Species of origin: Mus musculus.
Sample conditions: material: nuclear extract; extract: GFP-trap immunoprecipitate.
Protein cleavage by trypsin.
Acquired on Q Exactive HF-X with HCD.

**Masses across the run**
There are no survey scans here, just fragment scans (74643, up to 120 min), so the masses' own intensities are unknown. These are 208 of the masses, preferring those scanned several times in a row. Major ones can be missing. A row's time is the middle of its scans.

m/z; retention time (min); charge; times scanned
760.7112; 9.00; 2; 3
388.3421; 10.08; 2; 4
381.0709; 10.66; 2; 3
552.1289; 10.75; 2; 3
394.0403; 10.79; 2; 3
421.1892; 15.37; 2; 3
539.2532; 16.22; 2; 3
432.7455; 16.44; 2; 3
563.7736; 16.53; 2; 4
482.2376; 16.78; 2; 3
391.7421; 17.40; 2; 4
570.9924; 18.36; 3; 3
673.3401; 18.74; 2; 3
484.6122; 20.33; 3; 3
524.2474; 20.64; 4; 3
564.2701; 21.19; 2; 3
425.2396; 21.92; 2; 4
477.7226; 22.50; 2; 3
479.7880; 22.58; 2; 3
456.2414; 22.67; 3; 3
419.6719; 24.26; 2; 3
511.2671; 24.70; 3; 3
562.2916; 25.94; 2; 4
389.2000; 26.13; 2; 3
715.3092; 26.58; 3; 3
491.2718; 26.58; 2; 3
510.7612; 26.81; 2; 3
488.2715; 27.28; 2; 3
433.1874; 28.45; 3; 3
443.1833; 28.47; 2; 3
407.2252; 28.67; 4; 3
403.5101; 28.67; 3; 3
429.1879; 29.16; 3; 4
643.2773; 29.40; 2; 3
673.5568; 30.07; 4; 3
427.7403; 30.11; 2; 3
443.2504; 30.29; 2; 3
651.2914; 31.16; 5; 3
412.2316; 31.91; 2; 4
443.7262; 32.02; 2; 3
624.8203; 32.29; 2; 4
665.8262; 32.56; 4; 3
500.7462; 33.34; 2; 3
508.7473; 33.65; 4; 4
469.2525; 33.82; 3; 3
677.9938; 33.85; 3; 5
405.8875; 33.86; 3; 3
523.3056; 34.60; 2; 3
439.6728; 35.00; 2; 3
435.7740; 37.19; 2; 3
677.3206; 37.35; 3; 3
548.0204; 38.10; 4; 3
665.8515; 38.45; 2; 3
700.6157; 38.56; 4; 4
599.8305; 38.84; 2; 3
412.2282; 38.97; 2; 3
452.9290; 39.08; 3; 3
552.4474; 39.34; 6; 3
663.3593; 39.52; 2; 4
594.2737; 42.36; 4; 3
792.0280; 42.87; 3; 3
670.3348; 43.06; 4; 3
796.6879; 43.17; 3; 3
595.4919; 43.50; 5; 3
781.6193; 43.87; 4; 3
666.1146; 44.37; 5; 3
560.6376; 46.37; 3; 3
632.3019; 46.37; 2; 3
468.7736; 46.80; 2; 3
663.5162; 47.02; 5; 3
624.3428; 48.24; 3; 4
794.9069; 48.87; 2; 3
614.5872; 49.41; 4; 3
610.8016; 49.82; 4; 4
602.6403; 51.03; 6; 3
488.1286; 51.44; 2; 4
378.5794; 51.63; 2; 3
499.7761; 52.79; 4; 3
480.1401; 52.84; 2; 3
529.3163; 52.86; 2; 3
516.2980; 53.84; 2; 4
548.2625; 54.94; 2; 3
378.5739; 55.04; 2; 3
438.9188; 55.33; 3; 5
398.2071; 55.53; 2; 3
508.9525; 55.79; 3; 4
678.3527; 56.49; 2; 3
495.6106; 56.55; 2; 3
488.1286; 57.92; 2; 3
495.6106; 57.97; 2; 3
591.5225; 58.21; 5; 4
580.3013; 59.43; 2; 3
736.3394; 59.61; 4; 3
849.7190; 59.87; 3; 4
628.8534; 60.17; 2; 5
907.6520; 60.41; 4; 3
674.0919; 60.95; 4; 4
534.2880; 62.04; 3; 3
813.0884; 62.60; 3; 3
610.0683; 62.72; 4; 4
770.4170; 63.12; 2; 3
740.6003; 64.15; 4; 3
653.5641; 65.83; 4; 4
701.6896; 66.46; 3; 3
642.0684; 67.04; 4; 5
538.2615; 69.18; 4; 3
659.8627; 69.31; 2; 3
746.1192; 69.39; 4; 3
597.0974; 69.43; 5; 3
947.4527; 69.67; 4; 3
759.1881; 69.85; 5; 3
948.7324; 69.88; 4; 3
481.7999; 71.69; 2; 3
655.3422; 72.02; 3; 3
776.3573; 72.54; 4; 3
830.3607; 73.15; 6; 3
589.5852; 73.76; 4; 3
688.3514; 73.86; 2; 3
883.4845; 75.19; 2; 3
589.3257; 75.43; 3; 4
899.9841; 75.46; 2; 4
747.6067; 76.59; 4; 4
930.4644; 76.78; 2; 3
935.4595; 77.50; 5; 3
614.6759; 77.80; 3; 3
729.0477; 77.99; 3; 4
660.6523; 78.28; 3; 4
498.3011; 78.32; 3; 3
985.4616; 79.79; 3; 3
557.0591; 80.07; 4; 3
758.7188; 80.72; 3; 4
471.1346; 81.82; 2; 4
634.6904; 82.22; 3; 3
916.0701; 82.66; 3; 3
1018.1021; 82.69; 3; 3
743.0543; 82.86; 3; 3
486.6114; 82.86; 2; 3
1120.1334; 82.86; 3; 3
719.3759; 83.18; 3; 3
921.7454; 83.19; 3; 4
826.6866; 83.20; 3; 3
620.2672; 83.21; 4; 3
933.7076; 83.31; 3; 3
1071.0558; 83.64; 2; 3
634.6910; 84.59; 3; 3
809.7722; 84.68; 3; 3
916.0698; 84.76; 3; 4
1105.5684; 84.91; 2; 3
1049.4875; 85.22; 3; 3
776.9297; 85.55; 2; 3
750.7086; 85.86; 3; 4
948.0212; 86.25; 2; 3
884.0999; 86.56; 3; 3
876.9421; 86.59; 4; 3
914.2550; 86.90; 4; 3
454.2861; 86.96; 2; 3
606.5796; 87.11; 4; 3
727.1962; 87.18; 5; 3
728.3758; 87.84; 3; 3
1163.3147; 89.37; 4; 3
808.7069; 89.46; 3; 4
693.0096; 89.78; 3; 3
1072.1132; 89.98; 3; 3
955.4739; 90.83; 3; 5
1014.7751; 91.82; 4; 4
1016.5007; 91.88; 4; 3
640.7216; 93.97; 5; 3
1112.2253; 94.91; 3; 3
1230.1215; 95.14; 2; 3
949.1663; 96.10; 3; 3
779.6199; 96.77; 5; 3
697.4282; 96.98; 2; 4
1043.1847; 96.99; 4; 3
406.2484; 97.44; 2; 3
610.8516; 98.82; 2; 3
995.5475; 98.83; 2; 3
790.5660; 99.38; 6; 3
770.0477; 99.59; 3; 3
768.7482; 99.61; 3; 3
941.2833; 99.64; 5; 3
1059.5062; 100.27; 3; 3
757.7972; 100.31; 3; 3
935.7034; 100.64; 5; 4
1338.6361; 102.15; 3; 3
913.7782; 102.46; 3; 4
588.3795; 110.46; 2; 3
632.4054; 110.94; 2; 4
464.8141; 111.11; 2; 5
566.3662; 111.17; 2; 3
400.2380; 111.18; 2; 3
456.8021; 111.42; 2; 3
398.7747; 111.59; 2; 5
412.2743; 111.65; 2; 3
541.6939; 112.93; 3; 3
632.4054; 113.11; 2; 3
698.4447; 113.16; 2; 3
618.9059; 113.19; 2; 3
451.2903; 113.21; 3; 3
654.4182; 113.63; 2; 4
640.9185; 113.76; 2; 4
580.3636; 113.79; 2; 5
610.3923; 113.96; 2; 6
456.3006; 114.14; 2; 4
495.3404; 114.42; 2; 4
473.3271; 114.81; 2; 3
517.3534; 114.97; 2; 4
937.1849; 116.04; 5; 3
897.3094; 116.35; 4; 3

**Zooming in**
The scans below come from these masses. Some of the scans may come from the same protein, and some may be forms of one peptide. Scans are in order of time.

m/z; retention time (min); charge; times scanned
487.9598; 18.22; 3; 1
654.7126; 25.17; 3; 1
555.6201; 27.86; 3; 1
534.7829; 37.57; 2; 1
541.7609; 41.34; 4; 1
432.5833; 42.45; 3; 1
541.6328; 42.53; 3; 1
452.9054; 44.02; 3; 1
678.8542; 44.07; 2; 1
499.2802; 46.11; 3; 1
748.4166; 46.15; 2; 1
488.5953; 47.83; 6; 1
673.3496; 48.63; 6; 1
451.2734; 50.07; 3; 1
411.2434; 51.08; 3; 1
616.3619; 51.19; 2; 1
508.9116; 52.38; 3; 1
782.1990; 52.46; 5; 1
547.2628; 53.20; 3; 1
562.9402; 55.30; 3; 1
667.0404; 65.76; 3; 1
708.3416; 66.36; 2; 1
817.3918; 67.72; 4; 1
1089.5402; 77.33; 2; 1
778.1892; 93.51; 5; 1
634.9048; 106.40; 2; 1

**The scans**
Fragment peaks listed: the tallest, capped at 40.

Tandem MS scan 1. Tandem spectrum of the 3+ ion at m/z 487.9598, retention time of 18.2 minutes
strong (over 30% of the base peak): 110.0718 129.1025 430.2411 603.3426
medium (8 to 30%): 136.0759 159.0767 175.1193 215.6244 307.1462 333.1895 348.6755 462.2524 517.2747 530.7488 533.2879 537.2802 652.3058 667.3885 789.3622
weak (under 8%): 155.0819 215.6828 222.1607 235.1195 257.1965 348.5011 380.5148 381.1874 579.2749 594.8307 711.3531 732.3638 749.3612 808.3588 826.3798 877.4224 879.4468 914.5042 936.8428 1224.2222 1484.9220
Peptide candidates:
1. KKPNATRPVTPPR (prob. 40%)
Identified fragments: y11++ = 603.3426; b2++ = 129.1025; y1 = 175.1193; y12++ = 667.3885; b2 = 257.1965; y11-NH3++ = 594.8307
Looks chimeric with: DAPRPDHPPHDGHSPASR (4+), giving y3 = 333.1895; y4 = 430.2411; y5 = 517.2747; b5 = 537.2802; b6 = 652.3058; y7 = 711.3531; b7 = 789.3622; y8 = 826.3798

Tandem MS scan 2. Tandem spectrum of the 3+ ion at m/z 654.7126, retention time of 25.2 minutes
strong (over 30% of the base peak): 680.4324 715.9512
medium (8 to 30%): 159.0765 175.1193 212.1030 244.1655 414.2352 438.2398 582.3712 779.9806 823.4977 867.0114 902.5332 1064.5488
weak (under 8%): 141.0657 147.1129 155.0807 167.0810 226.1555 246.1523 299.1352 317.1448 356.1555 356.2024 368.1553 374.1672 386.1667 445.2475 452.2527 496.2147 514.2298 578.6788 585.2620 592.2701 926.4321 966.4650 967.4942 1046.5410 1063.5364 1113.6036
Peptide candidates:
1. ASASSQAPVPVKRPVKPSR (prob. 90%)
Identified fragments: y12++ = 680.4324; y13++ = 715.9512; y14++ = 779.9806; y15++ = 823.4977; y16++ = 867.0114; b3-H2O = 212.1030; y10++ = 582.3712; b2 = 159.0765; y1 = 175.1193; y17++ = 902.5332; internal KP = 226.1555; b4-H2O = 299.1352; b6-H2O = 514.2298; b4 = 317.1448; b7-H2O = 585.2620; internal ASSQ = 374.1672; b2-H2O = 141.0657; b5-H2O = 386.1667

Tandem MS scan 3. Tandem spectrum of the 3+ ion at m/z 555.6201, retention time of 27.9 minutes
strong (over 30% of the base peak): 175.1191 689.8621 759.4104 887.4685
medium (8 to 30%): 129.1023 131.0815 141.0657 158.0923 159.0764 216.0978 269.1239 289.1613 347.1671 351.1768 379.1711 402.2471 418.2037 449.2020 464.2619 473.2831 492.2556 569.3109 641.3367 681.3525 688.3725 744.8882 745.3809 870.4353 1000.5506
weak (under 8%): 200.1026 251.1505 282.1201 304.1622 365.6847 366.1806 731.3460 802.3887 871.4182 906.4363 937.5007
Peptide candidates:
1. ASQPSGHLQASQALNR (prob. 99%)
Identified fragments: y13++ = 689.8621; y1 = 175.1191; y8 = 887.4685; y7 = 759.4104; y9 = 1000.5506; y6 = 688.3725; y4 = 473.2831; y14-NH3++ = 745.3809; internal PSGH = 379.1711; b2-H2O = 141.0657; internal PSGHL = 492.2556; b3-H2O = 269.1239; a2 = 131.0815; b2 = 159.0764; y12++ = 641.3367; y13-NH3++ = 681.3525; y1-NH3 = 158.0923; y10++ = 569.3109; internal SQ = 216.0978; y3 = 402.2471; y14-H2O++ = 744.8882; y8-NH3 = 870.4353; y2 = 289.1613; internal SGH = 282.1201; internal HL = 251.1505; internal QA = 200.1026; b4-H2O = 366.1806; b9 = 906.4363

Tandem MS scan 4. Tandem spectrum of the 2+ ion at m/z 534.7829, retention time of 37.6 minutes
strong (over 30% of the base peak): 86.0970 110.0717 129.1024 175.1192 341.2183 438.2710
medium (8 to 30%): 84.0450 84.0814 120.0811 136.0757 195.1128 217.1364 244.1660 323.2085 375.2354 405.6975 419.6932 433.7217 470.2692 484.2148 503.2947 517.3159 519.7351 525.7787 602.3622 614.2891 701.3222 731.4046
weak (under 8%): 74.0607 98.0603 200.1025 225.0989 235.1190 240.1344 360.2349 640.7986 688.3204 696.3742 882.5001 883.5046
Peptide candidates: none found
Some peaks fit a peptide that may have been co-isolated: RGPTSDSHEALEKEVQSLR (4+), giving y1 = 175.1192; y3 = 375.2354; y4 = 503.2947; y5 = 602.3622; b6 = 614.2891; b7 = 701.3222; y6 = 731.4046

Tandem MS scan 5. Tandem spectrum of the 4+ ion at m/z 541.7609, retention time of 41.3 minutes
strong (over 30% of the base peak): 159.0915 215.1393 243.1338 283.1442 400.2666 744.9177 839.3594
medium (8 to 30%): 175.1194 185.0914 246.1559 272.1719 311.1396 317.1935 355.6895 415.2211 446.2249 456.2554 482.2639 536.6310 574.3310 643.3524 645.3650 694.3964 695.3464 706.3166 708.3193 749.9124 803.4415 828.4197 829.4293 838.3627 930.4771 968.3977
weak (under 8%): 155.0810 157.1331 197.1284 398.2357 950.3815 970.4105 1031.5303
Peptide candidates:
1. YFLNHNDQTTTWQDPRK (prob. 90%)
Identified fragments: y3 = 400.2666; a2 = 283.1442; imm. W = 159.0915; y6 = 829.4293; y5 = 643.3524; y7 = 930.4771; y6++ = 415.2211; b2 = 311.1396; y8 = 1031.5303

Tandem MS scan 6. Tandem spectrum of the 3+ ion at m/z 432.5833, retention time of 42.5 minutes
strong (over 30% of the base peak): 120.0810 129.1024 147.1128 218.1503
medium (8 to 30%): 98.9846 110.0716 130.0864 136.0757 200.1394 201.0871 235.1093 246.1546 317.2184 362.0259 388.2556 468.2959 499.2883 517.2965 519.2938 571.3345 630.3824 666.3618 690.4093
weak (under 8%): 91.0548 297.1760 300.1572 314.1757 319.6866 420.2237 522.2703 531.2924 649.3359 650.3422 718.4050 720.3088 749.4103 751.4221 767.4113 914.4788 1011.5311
Peptide candidates:
1. YKQVFIEAVAK (prob. 99%)
Identified fragments: imm. F = 120.0810; y1-H2O = 129.1024; y1 = 147.1128; y2 = 218.1503; imm. Y = 136.0757; y1-NH3 = 130.0864; y5 = 517.2965; y2-H2O = 200.1394; y4 = 388.2556; y6 = 630.3824; y3 = 317.2184; b4 = 519.2938; internal EA = 201.0871; y5-H2O = 499.2883; b5 = 666.3618; b3 = 420.2237; internal EAV = 300.1572; b9-NH3++ = 531.2924; b5-NH3 = 649.3359

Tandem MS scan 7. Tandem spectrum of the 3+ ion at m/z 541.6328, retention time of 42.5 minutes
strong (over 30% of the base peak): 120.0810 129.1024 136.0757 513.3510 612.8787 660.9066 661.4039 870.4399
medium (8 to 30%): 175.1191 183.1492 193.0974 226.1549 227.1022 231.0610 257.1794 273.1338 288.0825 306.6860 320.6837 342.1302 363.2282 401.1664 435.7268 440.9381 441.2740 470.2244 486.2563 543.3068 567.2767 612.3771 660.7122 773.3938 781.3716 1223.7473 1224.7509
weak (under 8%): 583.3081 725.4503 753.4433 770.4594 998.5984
Peptide candidates: no peptide assigned

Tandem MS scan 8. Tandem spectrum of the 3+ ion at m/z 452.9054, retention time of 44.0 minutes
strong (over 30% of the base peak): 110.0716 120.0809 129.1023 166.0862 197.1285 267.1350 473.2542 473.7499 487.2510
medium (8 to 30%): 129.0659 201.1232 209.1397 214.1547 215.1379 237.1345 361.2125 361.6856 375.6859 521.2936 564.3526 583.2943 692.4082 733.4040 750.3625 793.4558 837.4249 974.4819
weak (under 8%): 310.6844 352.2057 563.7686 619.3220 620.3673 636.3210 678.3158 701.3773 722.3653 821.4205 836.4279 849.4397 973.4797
Peptide candidates:
1. QINDIRNHVTF (prob. 60%)
Identified fragments: imm. F = 120.0809; imm. H = 110.0716; y2 = 267.1350; y1 = 166.0862; b8-H2O++ = 487.2510; internal IRNH = 521.2936; a2 = 214.1547; internal HV-CO = 209.1397; internal VT = 201.1232; internal HV = 237.1345; b8-NH3 = 974.4819; b7-NH3 = 837.4249; b8-H2O = 973.4797; b7-H2O = 836.4279

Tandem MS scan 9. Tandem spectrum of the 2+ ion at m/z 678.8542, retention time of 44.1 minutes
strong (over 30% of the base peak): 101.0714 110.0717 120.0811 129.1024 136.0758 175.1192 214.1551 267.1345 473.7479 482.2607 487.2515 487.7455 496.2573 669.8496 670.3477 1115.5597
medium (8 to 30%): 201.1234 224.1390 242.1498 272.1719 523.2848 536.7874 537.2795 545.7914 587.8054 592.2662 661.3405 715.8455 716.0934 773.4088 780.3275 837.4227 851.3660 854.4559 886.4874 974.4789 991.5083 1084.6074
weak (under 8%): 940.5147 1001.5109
Peptide candidates:
1. QINDIRNHVTF (prob. 99%)
Identified fragments: b8-NH3++ = 487.7455; a2 = 214.1551; imm. H = 110.0717; b8++ = 496.2573; precursor-NH3++ = 670.3477; imm. F = 120.0811; b8-H2O++ = 487.2515; precursor-H2O++ = 669.8496; y9 = 1115.5597; a1 = 101.0714; y2 = 267.1345; b9-NH3++ = 537.2795; b8-NH3 = 974.4789; internal VT = 201.1234; y7 = 886.4874; b8 = 991.5083; b9++ = 545.7914; b10-NH3++ = 587.8054; b2 = 242.1498; b9-H2O++ = 536.7874; b7-NH3 = 837.4227; b2-H2O = 224.1390; b7 = 854.4559; y6 = 773.4088; y8 = 1001.5109

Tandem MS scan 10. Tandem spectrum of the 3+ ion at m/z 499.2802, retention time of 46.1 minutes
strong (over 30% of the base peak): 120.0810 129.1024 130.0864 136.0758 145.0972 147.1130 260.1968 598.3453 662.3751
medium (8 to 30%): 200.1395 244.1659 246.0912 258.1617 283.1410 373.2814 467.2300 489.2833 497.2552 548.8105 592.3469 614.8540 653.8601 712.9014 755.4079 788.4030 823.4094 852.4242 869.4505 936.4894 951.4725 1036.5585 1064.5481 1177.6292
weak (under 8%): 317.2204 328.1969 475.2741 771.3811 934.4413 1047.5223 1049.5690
Peptide candidates:
1. ATQVFREQYILK (prob. 99%)
Identified fragments: y1 = 147.1130; y1-H2O = 129.1024; a2 = 145.0972; imm. Y = 136.0758; y1-NH3 = 130.0864; y2 = 260.1968; imm. F = 120.0810; y10++ = 662.3751; y9++ = 598.3453; y8++ = 548.8105; y10-NH3++ = 653.8601; b3-H2O = 283.1410; y11++ = 712.9014; y3 = 373.2814; y7++ = 475.2741

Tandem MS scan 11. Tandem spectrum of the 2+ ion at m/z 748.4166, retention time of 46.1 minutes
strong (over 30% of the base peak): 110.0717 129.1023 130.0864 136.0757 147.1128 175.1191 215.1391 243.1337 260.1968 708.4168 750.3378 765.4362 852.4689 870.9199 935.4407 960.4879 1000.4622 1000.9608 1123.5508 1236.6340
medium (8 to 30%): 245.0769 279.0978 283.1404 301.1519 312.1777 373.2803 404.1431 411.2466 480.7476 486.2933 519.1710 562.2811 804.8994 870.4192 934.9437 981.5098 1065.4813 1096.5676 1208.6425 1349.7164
The same neutral mass as scan 10, at another charge and at about the same time. Shared peaks include scan 10's y1, y2 and y3.
Peptide candidates:
1. ATQVFREQYILK (prob. 90%)
Identified fragments: imm. Y = 136.0757; y1 = 147.1128; y1-H2O = 129.1023; y2 = 260.1968; b9 = 1123.5508; y1-NH3 = 130.0864; b10 = 1236.6340; b8 = 960.4879; a10 = 1208.6425; b11 = 1349.7164; b9++ = 562.2811; b3-H2O = 283.1404; b8++ = 480.7476; y3 = 373.2803; b3 = 301.1519

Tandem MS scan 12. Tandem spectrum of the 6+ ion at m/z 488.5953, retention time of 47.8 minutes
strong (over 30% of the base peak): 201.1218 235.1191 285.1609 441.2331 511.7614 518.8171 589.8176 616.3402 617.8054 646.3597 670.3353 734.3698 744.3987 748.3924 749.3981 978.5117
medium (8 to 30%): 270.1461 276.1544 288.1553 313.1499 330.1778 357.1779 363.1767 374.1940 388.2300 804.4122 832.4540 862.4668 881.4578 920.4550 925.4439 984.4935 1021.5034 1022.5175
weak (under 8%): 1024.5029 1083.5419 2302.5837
Peptide candidates: unknown

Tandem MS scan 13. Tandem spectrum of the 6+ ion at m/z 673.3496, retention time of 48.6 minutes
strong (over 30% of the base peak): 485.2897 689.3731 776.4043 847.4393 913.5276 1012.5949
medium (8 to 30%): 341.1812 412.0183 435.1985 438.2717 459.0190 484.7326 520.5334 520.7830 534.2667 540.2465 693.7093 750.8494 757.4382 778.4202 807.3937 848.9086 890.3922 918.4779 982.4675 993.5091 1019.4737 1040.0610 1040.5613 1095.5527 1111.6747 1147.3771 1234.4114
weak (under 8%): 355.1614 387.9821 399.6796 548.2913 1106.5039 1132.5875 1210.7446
Peptide candidates:
1. KMQQENMKPQEQLTLEPYERDHAVVVGVYRPPPK (prob. 90%)
Identified fragments: y8 = 913.5276; y9 = 1012.5949; y18+++ = 693.7093; b12++ = 750.8494; y10 = 1111.6747; y18++ isotope = 1040.5613; b14-H2O++ = 848.9086; y6 = 757.4382; b7 = 890.3922; b13++ = 807.3937; y4 = 438.2717; y18++ = 1040.0610; internal PQE = 355.1614; y11 = 1210.7446

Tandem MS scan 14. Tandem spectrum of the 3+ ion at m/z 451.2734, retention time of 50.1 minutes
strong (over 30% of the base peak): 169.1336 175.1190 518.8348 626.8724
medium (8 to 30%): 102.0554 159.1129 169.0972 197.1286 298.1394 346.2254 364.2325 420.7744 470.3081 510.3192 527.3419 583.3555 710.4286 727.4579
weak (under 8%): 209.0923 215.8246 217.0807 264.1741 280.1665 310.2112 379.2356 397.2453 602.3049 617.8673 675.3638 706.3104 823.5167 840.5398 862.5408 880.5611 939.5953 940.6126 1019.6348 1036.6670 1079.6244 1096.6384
Peptide candidates:
1. VSEPVLSLPVRR (prob. 99%)
Identified fragments: y9++ = 518.8348; y11++ = 626.8724; y1 = 175.1190; internal PV-CO = 169.1336; internal PV = 197.1286; a2 = 159.1129; imm. E = 102.0554; b2-H2O = 169.0972; y7++ = 420.7744; y10++ = 583.3555; y8++ = 470.3081; y4-NH3 = 510.3192; y4 = 527.3419; y6++ = 364.2325; y6-NH3 = 710.4286; b3-H2O = 298.1394; y6 = 727.4579; y9+++ = 346.2254; y7-NH3 = 823.5167; y7 = 840.5398; internal PVL = 310.2112; internal SE = 217.0807; y11-H2O++ = 617.8673; y4++ = 264.1741; internal PVLS = 397.2453; y9-NH3 = 1019.6348; y9 = 1036.6670

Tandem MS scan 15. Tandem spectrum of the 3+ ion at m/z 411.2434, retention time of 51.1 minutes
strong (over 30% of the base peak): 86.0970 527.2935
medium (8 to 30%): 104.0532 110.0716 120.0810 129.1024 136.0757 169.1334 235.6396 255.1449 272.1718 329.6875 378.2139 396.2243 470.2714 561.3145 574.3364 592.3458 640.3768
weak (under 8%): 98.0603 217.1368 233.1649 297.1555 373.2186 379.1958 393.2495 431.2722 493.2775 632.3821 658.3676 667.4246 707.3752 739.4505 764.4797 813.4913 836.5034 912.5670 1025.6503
Peptide candidates:
1. QAPVPVLGPTPR (prob. 99%)
Identified fragments: imm. L/I = 86.0970; y5 = 527.2935; y6 = 640.3768; y4 = 470.2714; b4 = 396.2243; b4-H2O = 378.2139; y4++ = 235.6396; y2-NH3 = 255.1449; y2 = 272.1718; b6 = 592.3458; b6-H2O = 574.3364; b5 = 493.2775; b4-NH3 = 379.1958; internal PVPV = 393.2495; b3 = 297.1555; y3 = 373.2186; y8 = 836.5034; y7 = 739.4505

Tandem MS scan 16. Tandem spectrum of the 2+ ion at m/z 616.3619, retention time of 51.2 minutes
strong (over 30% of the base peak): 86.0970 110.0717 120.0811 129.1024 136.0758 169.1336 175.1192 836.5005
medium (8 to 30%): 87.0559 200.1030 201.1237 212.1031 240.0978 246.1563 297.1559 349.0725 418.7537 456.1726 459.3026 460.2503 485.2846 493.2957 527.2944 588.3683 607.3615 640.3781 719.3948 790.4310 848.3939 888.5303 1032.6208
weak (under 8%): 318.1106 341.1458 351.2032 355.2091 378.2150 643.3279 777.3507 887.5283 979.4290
The same neutral mass as scan 15, in a different charge state and at about the same time. Recurring here: that scan's b3, y5, y6 and y8.
Peptide candidates:
1. QAPVPVLGPTPR (prob. 99%)
Identified fragments: imm. L/I = 86.0970; y8 = 836.5005; y1 = 175.1192; y10 = 1032.6208; y8++ = 418.7537; b2 = 200.1030; y6 = 640.3781; y5 = 527.2944; b3 = 297.1559; precursor-H2O++ = 607.3615; y3-H2O = 355.2091; b4-H2O = 378.2150

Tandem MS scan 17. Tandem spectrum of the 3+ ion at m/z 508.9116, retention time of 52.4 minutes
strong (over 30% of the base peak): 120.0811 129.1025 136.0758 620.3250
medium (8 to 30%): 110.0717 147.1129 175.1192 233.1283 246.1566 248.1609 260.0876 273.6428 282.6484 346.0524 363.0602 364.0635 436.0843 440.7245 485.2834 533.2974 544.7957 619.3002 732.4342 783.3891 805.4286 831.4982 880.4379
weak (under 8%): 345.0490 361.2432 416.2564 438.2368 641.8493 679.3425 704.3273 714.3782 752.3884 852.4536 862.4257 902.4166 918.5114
Peptide candidates:
1. DGSLASNPYSGDLTK (prob. 99%)
Identified fragments: imm. Y = 136.0758; y1-H2O = 129.1025; y6 = 620.3250; y1 = 147.1129; b3 = 260.0876; y8 = 880.4379; y2 = 248.1609; y7 = 783.3891; y8++ = 440.7245; y5 = 533.2974; y3 = 361.2432; y8-H2O = 862.4257

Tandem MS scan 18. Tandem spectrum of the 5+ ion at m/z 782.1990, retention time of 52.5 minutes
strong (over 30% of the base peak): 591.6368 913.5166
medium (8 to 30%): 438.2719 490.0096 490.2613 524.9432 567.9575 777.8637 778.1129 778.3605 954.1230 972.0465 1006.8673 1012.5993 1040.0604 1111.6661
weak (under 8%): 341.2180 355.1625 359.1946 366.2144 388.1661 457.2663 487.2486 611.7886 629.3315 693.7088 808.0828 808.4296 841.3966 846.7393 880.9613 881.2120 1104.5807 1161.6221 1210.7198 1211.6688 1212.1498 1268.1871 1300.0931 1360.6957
Against scan 13, this peptide measures about 128.10 Da lighter. The peaks in common include that scan's y4, y8, y9, y10, y11, y18++ and y18+++.
Peptide candidates:
1. MQQENMKPQEQLTLEPYERDHAVVVGVYRPPPK (prob. 90%)
Identified fragments: y8 = 913.5166; y9 = 1012.5993; y18++ = 1040.0604; y10 = 1111.6661; y4 = 438.2719; y18+++ = 693.7088; y19++ = 1104.5807; b14-H2O++ = 841.3966; b3 = 388.1661; y11 = 1210.7198; y8++ = 457.2663; y22++ = 1268.1871; internal PQE = 355.1625; y3 = 341.2180

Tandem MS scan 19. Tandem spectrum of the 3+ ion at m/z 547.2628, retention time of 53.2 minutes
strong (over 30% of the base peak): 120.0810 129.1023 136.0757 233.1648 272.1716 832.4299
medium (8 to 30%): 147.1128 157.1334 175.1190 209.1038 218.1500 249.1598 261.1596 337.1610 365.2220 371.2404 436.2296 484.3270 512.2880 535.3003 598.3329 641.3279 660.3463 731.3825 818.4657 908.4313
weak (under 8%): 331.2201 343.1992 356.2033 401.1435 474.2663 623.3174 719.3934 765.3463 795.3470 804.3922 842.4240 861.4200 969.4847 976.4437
Peptide candidates:
1. AHQVVEDGYEFFAK (prob. 99%)
Identified fragments: imm. F = 120.0810; imm. Y = 136.0757; y1-H2O = 129.1023; b4 = 436.2296; b3 = 337.1610; y1 = 147.1128; y5 = 641.3279; b2 = 209.1038; y2 = 218.1500; y4 = 512.2880; b5 = 535.3003; y3 = 365.2220; y7 = 861.4200; y6 = 804.3922; y5-H2O = 623.3174; y8 = 976.4437

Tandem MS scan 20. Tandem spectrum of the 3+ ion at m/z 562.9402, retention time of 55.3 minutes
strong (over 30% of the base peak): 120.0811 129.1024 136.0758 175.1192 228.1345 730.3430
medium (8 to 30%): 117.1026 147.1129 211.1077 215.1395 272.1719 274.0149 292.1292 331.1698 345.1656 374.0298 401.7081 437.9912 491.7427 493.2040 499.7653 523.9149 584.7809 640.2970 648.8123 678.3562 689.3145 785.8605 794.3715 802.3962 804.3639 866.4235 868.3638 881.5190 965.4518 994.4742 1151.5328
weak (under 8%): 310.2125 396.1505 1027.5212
Peptide candidates:
1. VQYQWYLMERDR (prob. 99%)
Identified fragments: y10++ = 730.3430; imm. Y = 136.0758; y1 = 175.1192; b2 = 228.1345; y11-NH3++ = 785.8605; y8++ = 584.7809; y11++ = 794.3715; y9++ = 648.8123; internal QY = 292.1292; b2-NH3 = 211.1077; y9-NH3++ = 640.2970; y7++ = 491.7427; y8-NH3 = 1151.5328; y7-NH3 = 965.4518

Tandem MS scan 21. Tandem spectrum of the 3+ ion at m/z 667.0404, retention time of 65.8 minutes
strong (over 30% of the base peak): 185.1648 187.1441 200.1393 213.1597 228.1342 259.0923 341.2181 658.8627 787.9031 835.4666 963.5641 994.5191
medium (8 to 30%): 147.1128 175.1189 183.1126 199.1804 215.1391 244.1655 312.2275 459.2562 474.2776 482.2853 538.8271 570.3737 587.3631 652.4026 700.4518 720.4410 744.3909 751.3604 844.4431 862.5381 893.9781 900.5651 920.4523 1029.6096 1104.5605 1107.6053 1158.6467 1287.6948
Peptide candidates:
1. VIVLSEAEEESLILNKGR (prob. 99%)
Identified fragments: a2 = 185.1648; b2 = 213.1597; y14++ = 787.9031; internal ILN = 341.2181; y16++ = 893.9781; y5 = 587.3631; y15++ = 844.4431; y8 = 900.5651; y1 = 175.1189; y10 = 1158.6467; y9 = 1029.6096; y6 = 700.4518; b3 = 312.2275; y4 = 474.2776; y11 = 1287.6948; y13++ = 744.3909

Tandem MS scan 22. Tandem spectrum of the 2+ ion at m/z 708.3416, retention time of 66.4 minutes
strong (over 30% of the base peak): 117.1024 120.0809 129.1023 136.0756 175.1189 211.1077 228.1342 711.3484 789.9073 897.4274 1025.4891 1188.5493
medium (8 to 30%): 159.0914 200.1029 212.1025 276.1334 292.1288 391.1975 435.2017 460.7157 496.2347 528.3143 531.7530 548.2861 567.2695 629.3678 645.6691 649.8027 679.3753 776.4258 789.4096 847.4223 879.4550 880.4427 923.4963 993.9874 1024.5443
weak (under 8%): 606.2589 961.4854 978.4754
Peptide candidates:
1. VQYQWYLMER (prob. 99%)
Identified fragments: b2 = 228.1342; y8 = 1188.5493; imm. Y = 136.0756; y6 = 897.4274; y1 = 175.1189; b2-NH3 = 211.1077; y5 = 711.3484; y7 = 1025.4891; imm. W = 159.0914; internal QY = 292.1288; y4 = 548.2861; y3 = 435.2017; b3 = 391.1975; y9-H2O++ = 649.8027
Looks chimeric with: GTAYTFFTPGNLK (2+), giving y5 = 528.3143; y7 = 776.4258; y8 = 923.4963; y9 = 1024.5443

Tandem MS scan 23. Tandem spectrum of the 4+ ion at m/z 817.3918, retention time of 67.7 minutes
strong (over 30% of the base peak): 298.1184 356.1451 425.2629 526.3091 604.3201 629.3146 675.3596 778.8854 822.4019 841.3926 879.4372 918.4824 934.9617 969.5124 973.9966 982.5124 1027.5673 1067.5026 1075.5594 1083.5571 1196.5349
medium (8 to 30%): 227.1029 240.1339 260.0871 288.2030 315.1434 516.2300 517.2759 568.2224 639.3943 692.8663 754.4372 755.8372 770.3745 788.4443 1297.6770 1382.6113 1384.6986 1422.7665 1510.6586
Peptide candidates:
1. IKEEEPDPEEWQLSGDSTLNTNDLTHLR (prob. 99%)
Identified fragments: y9 = 1083.5571; y15++ = 822.4019; b10 = 1196.5349; b7 = 841.3926; y8 = 969.5124; b5 = 629.3146; y14++ = 778.8854; y4 = 526.3091; y3 = 425.2629; internal EEP = 356.1451; b11 = 1382.6113; y5 = 639.3943; internal EP = 227.1029; internal WQ = 315.1434; y2 = 288.2030; internal KEEE = 516.2300; y14-NH3++ = 770.3745; y12++ = 692.8663; y11 = 1297.6770; internal PDPEE = 568.2224; b12++ = 755.8372; b12 = 1510.6586; internal SGD = 260.0871
Looks chimeric with: LEFLHKTPVEEVPAAIAPFQGR (3+), giving y5 = 604.3201; y6 = 675.3596; y7 = 788.4443; y10 = 1027.5673; b12 = 1422.7665

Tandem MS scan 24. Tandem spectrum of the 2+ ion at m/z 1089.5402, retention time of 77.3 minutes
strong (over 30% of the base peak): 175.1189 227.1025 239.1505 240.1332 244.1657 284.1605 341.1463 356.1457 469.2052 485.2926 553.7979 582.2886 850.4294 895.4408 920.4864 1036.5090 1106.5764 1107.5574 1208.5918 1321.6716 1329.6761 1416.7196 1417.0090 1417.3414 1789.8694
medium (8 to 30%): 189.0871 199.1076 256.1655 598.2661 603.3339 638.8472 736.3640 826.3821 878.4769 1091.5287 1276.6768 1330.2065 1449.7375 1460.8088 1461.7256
Peptide candidates:
1. STLSPDQQLTAWSYDQLPK (prob. 99%)
Identified fragments: y2 = 244.1657; y10 = 1208.5918; y8 = 1036.5090; y7 = 850.4294; b3-H2O = 284.1605; y11 = 1321.6716; y15 = 1789.8694; internal PDQQ = 469.2052; internal PDQ = 341.1463; internal PDQQL = 582.2886; y15++ = 895.4408; y12 = 1449.7375; b2 = 189.0871

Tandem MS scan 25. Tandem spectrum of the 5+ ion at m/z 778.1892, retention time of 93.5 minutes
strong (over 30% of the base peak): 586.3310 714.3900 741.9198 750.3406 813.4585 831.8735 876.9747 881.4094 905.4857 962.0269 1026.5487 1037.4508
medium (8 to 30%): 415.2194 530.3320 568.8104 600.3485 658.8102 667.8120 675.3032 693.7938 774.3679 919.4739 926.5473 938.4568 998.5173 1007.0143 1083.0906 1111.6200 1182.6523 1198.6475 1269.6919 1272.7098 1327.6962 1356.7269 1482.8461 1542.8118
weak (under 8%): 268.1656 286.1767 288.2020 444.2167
Peptide candidates:
1. TRDDSADYIPHDIYVIGTQEDPLGEKEWLELLR (prob. 90%)
Identified fragments: b14++ = 831.8735; y12++ = 741.9198; b15++ = 881.4094; b9 = 1037.4508; b13++ = 750.3406; b12++ = 693.7938; y17++ = 1007.0143; y15-NH3++ = 919.4739; y17-NH3++ = 998.5173; y9-NH3 = 1198.6475; y10 = 1272.7098; y4 = 530.3320; y12 = 1482.8461; internal PLG = 268.1656; y2 = 288.2020

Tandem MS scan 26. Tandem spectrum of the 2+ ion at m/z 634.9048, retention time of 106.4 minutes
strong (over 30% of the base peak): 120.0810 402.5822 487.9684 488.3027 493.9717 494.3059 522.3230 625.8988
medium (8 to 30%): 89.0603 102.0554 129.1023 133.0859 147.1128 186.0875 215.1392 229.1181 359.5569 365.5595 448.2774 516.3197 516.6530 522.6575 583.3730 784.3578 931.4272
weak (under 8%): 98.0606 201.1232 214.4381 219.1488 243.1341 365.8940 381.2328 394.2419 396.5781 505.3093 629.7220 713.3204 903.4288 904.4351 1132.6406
Peptide candidates: no reliable match

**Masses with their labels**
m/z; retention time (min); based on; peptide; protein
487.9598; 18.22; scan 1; KKPNATRPVTPPR (only a guess); Ppp1cc (or a close relative), if the peptide is right
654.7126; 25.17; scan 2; ASASSQAPVPVKRPVKPSR; Inpp5d
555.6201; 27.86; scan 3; ASQPSGHLQASQALNR; Top3a
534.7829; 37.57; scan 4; unassigned; -
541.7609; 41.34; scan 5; YFLNHNDQTTTWQDPRK; Yap1
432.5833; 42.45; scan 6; YKQVFIEAVAK; Top3a
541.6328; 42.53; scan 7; unassigned; -
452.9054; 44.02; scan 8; QINDIRNHVTF (uncertain); Nup88, if the peptide is right
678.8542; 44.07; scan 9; QINDIRNHVTF; Nup88
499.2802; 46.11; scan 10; ATQVFREQYILK; Nup88
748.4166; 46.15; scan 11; ATQVFREQYILK; Nup88
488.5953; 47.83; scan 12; unassigned; -
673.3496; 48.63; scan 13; KMQQENMKPQEQLTLEPYERDHAVVVGVYRPPPK; Fbl
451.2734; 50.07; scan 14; VSEPVLSLPVRR; Alkbh5
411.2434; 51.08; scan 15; QAPVPVLGPTPR; Inpp5d
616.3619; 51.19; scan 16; QAPVPVLGPTPR; Inpp5d
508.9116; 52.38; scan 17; DGSLASNPYSGDLTK; Ubap2l
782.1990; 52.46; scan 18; MQQENMKPQEQLTLEPYERDHAVVVGVYRPPPK; Fbl
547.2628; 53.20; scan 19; AHQVVEDGYEFFAK; Ppp1cc (or a close relative)
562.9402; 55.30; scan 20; VQYQWYLMERDR; Ndufa1
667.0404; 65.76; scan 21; VIVLSEAEEESLILNKGR; Nup88
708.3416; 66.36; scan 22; VQYQWYLMER; Ndufa1
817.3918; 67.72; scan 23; IKEEEPDPEEWQLSGDSTLNTNDLTHLR; Sp3
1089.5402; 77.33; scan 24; STLSPDQQLTAWSYDQLPK; Inpp5d
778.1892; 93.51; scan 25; TRDDSADYIPHDIYVIGTQEDPLGEKEWLELLR; Inpp5d
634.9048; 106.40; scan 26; unassigned; -

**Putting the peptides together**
- Scans 2, 15, 16, 24 and 25: 4 peptides of Phosphatidylinositol 3,4,5-trisphosphate 5-phosphatase 1 (Inpp5d, Q9ES52). These scans cover residues 437-469, 932-950, 1076-1087 and 1113-1131 of its 1191 residues.
- Scans 3 and 6: 2 peptides of DNA topoisomerase 3-alpha (Top3a, O70157). These scans cover residues 613-623 and 759-774 of its 1003 residues.
- Scans 9, 10, 11 and 21: 3 peptides of Nuclear pore complex protein Nup88 (Nup88, Q8CEC0). These scans cover residues 213-230, 574-585 and 743-753 of its 753 residues. Scan 8 may belong here too.
- Scans 13 and 18: 2 peptides of rRNA 2'-O-methyltransferase fibrillarin (Fbl, P35550). These scans cover residues 291-324 of its 327 residues.
- Scans 20 and 22: 2 peptides of NADH dehydrogenase [ubiquinone] 1 alpha subcomplex subunit 1 (Ndufa1, O35683). These scans cover residues 41-52 of its 70 residues.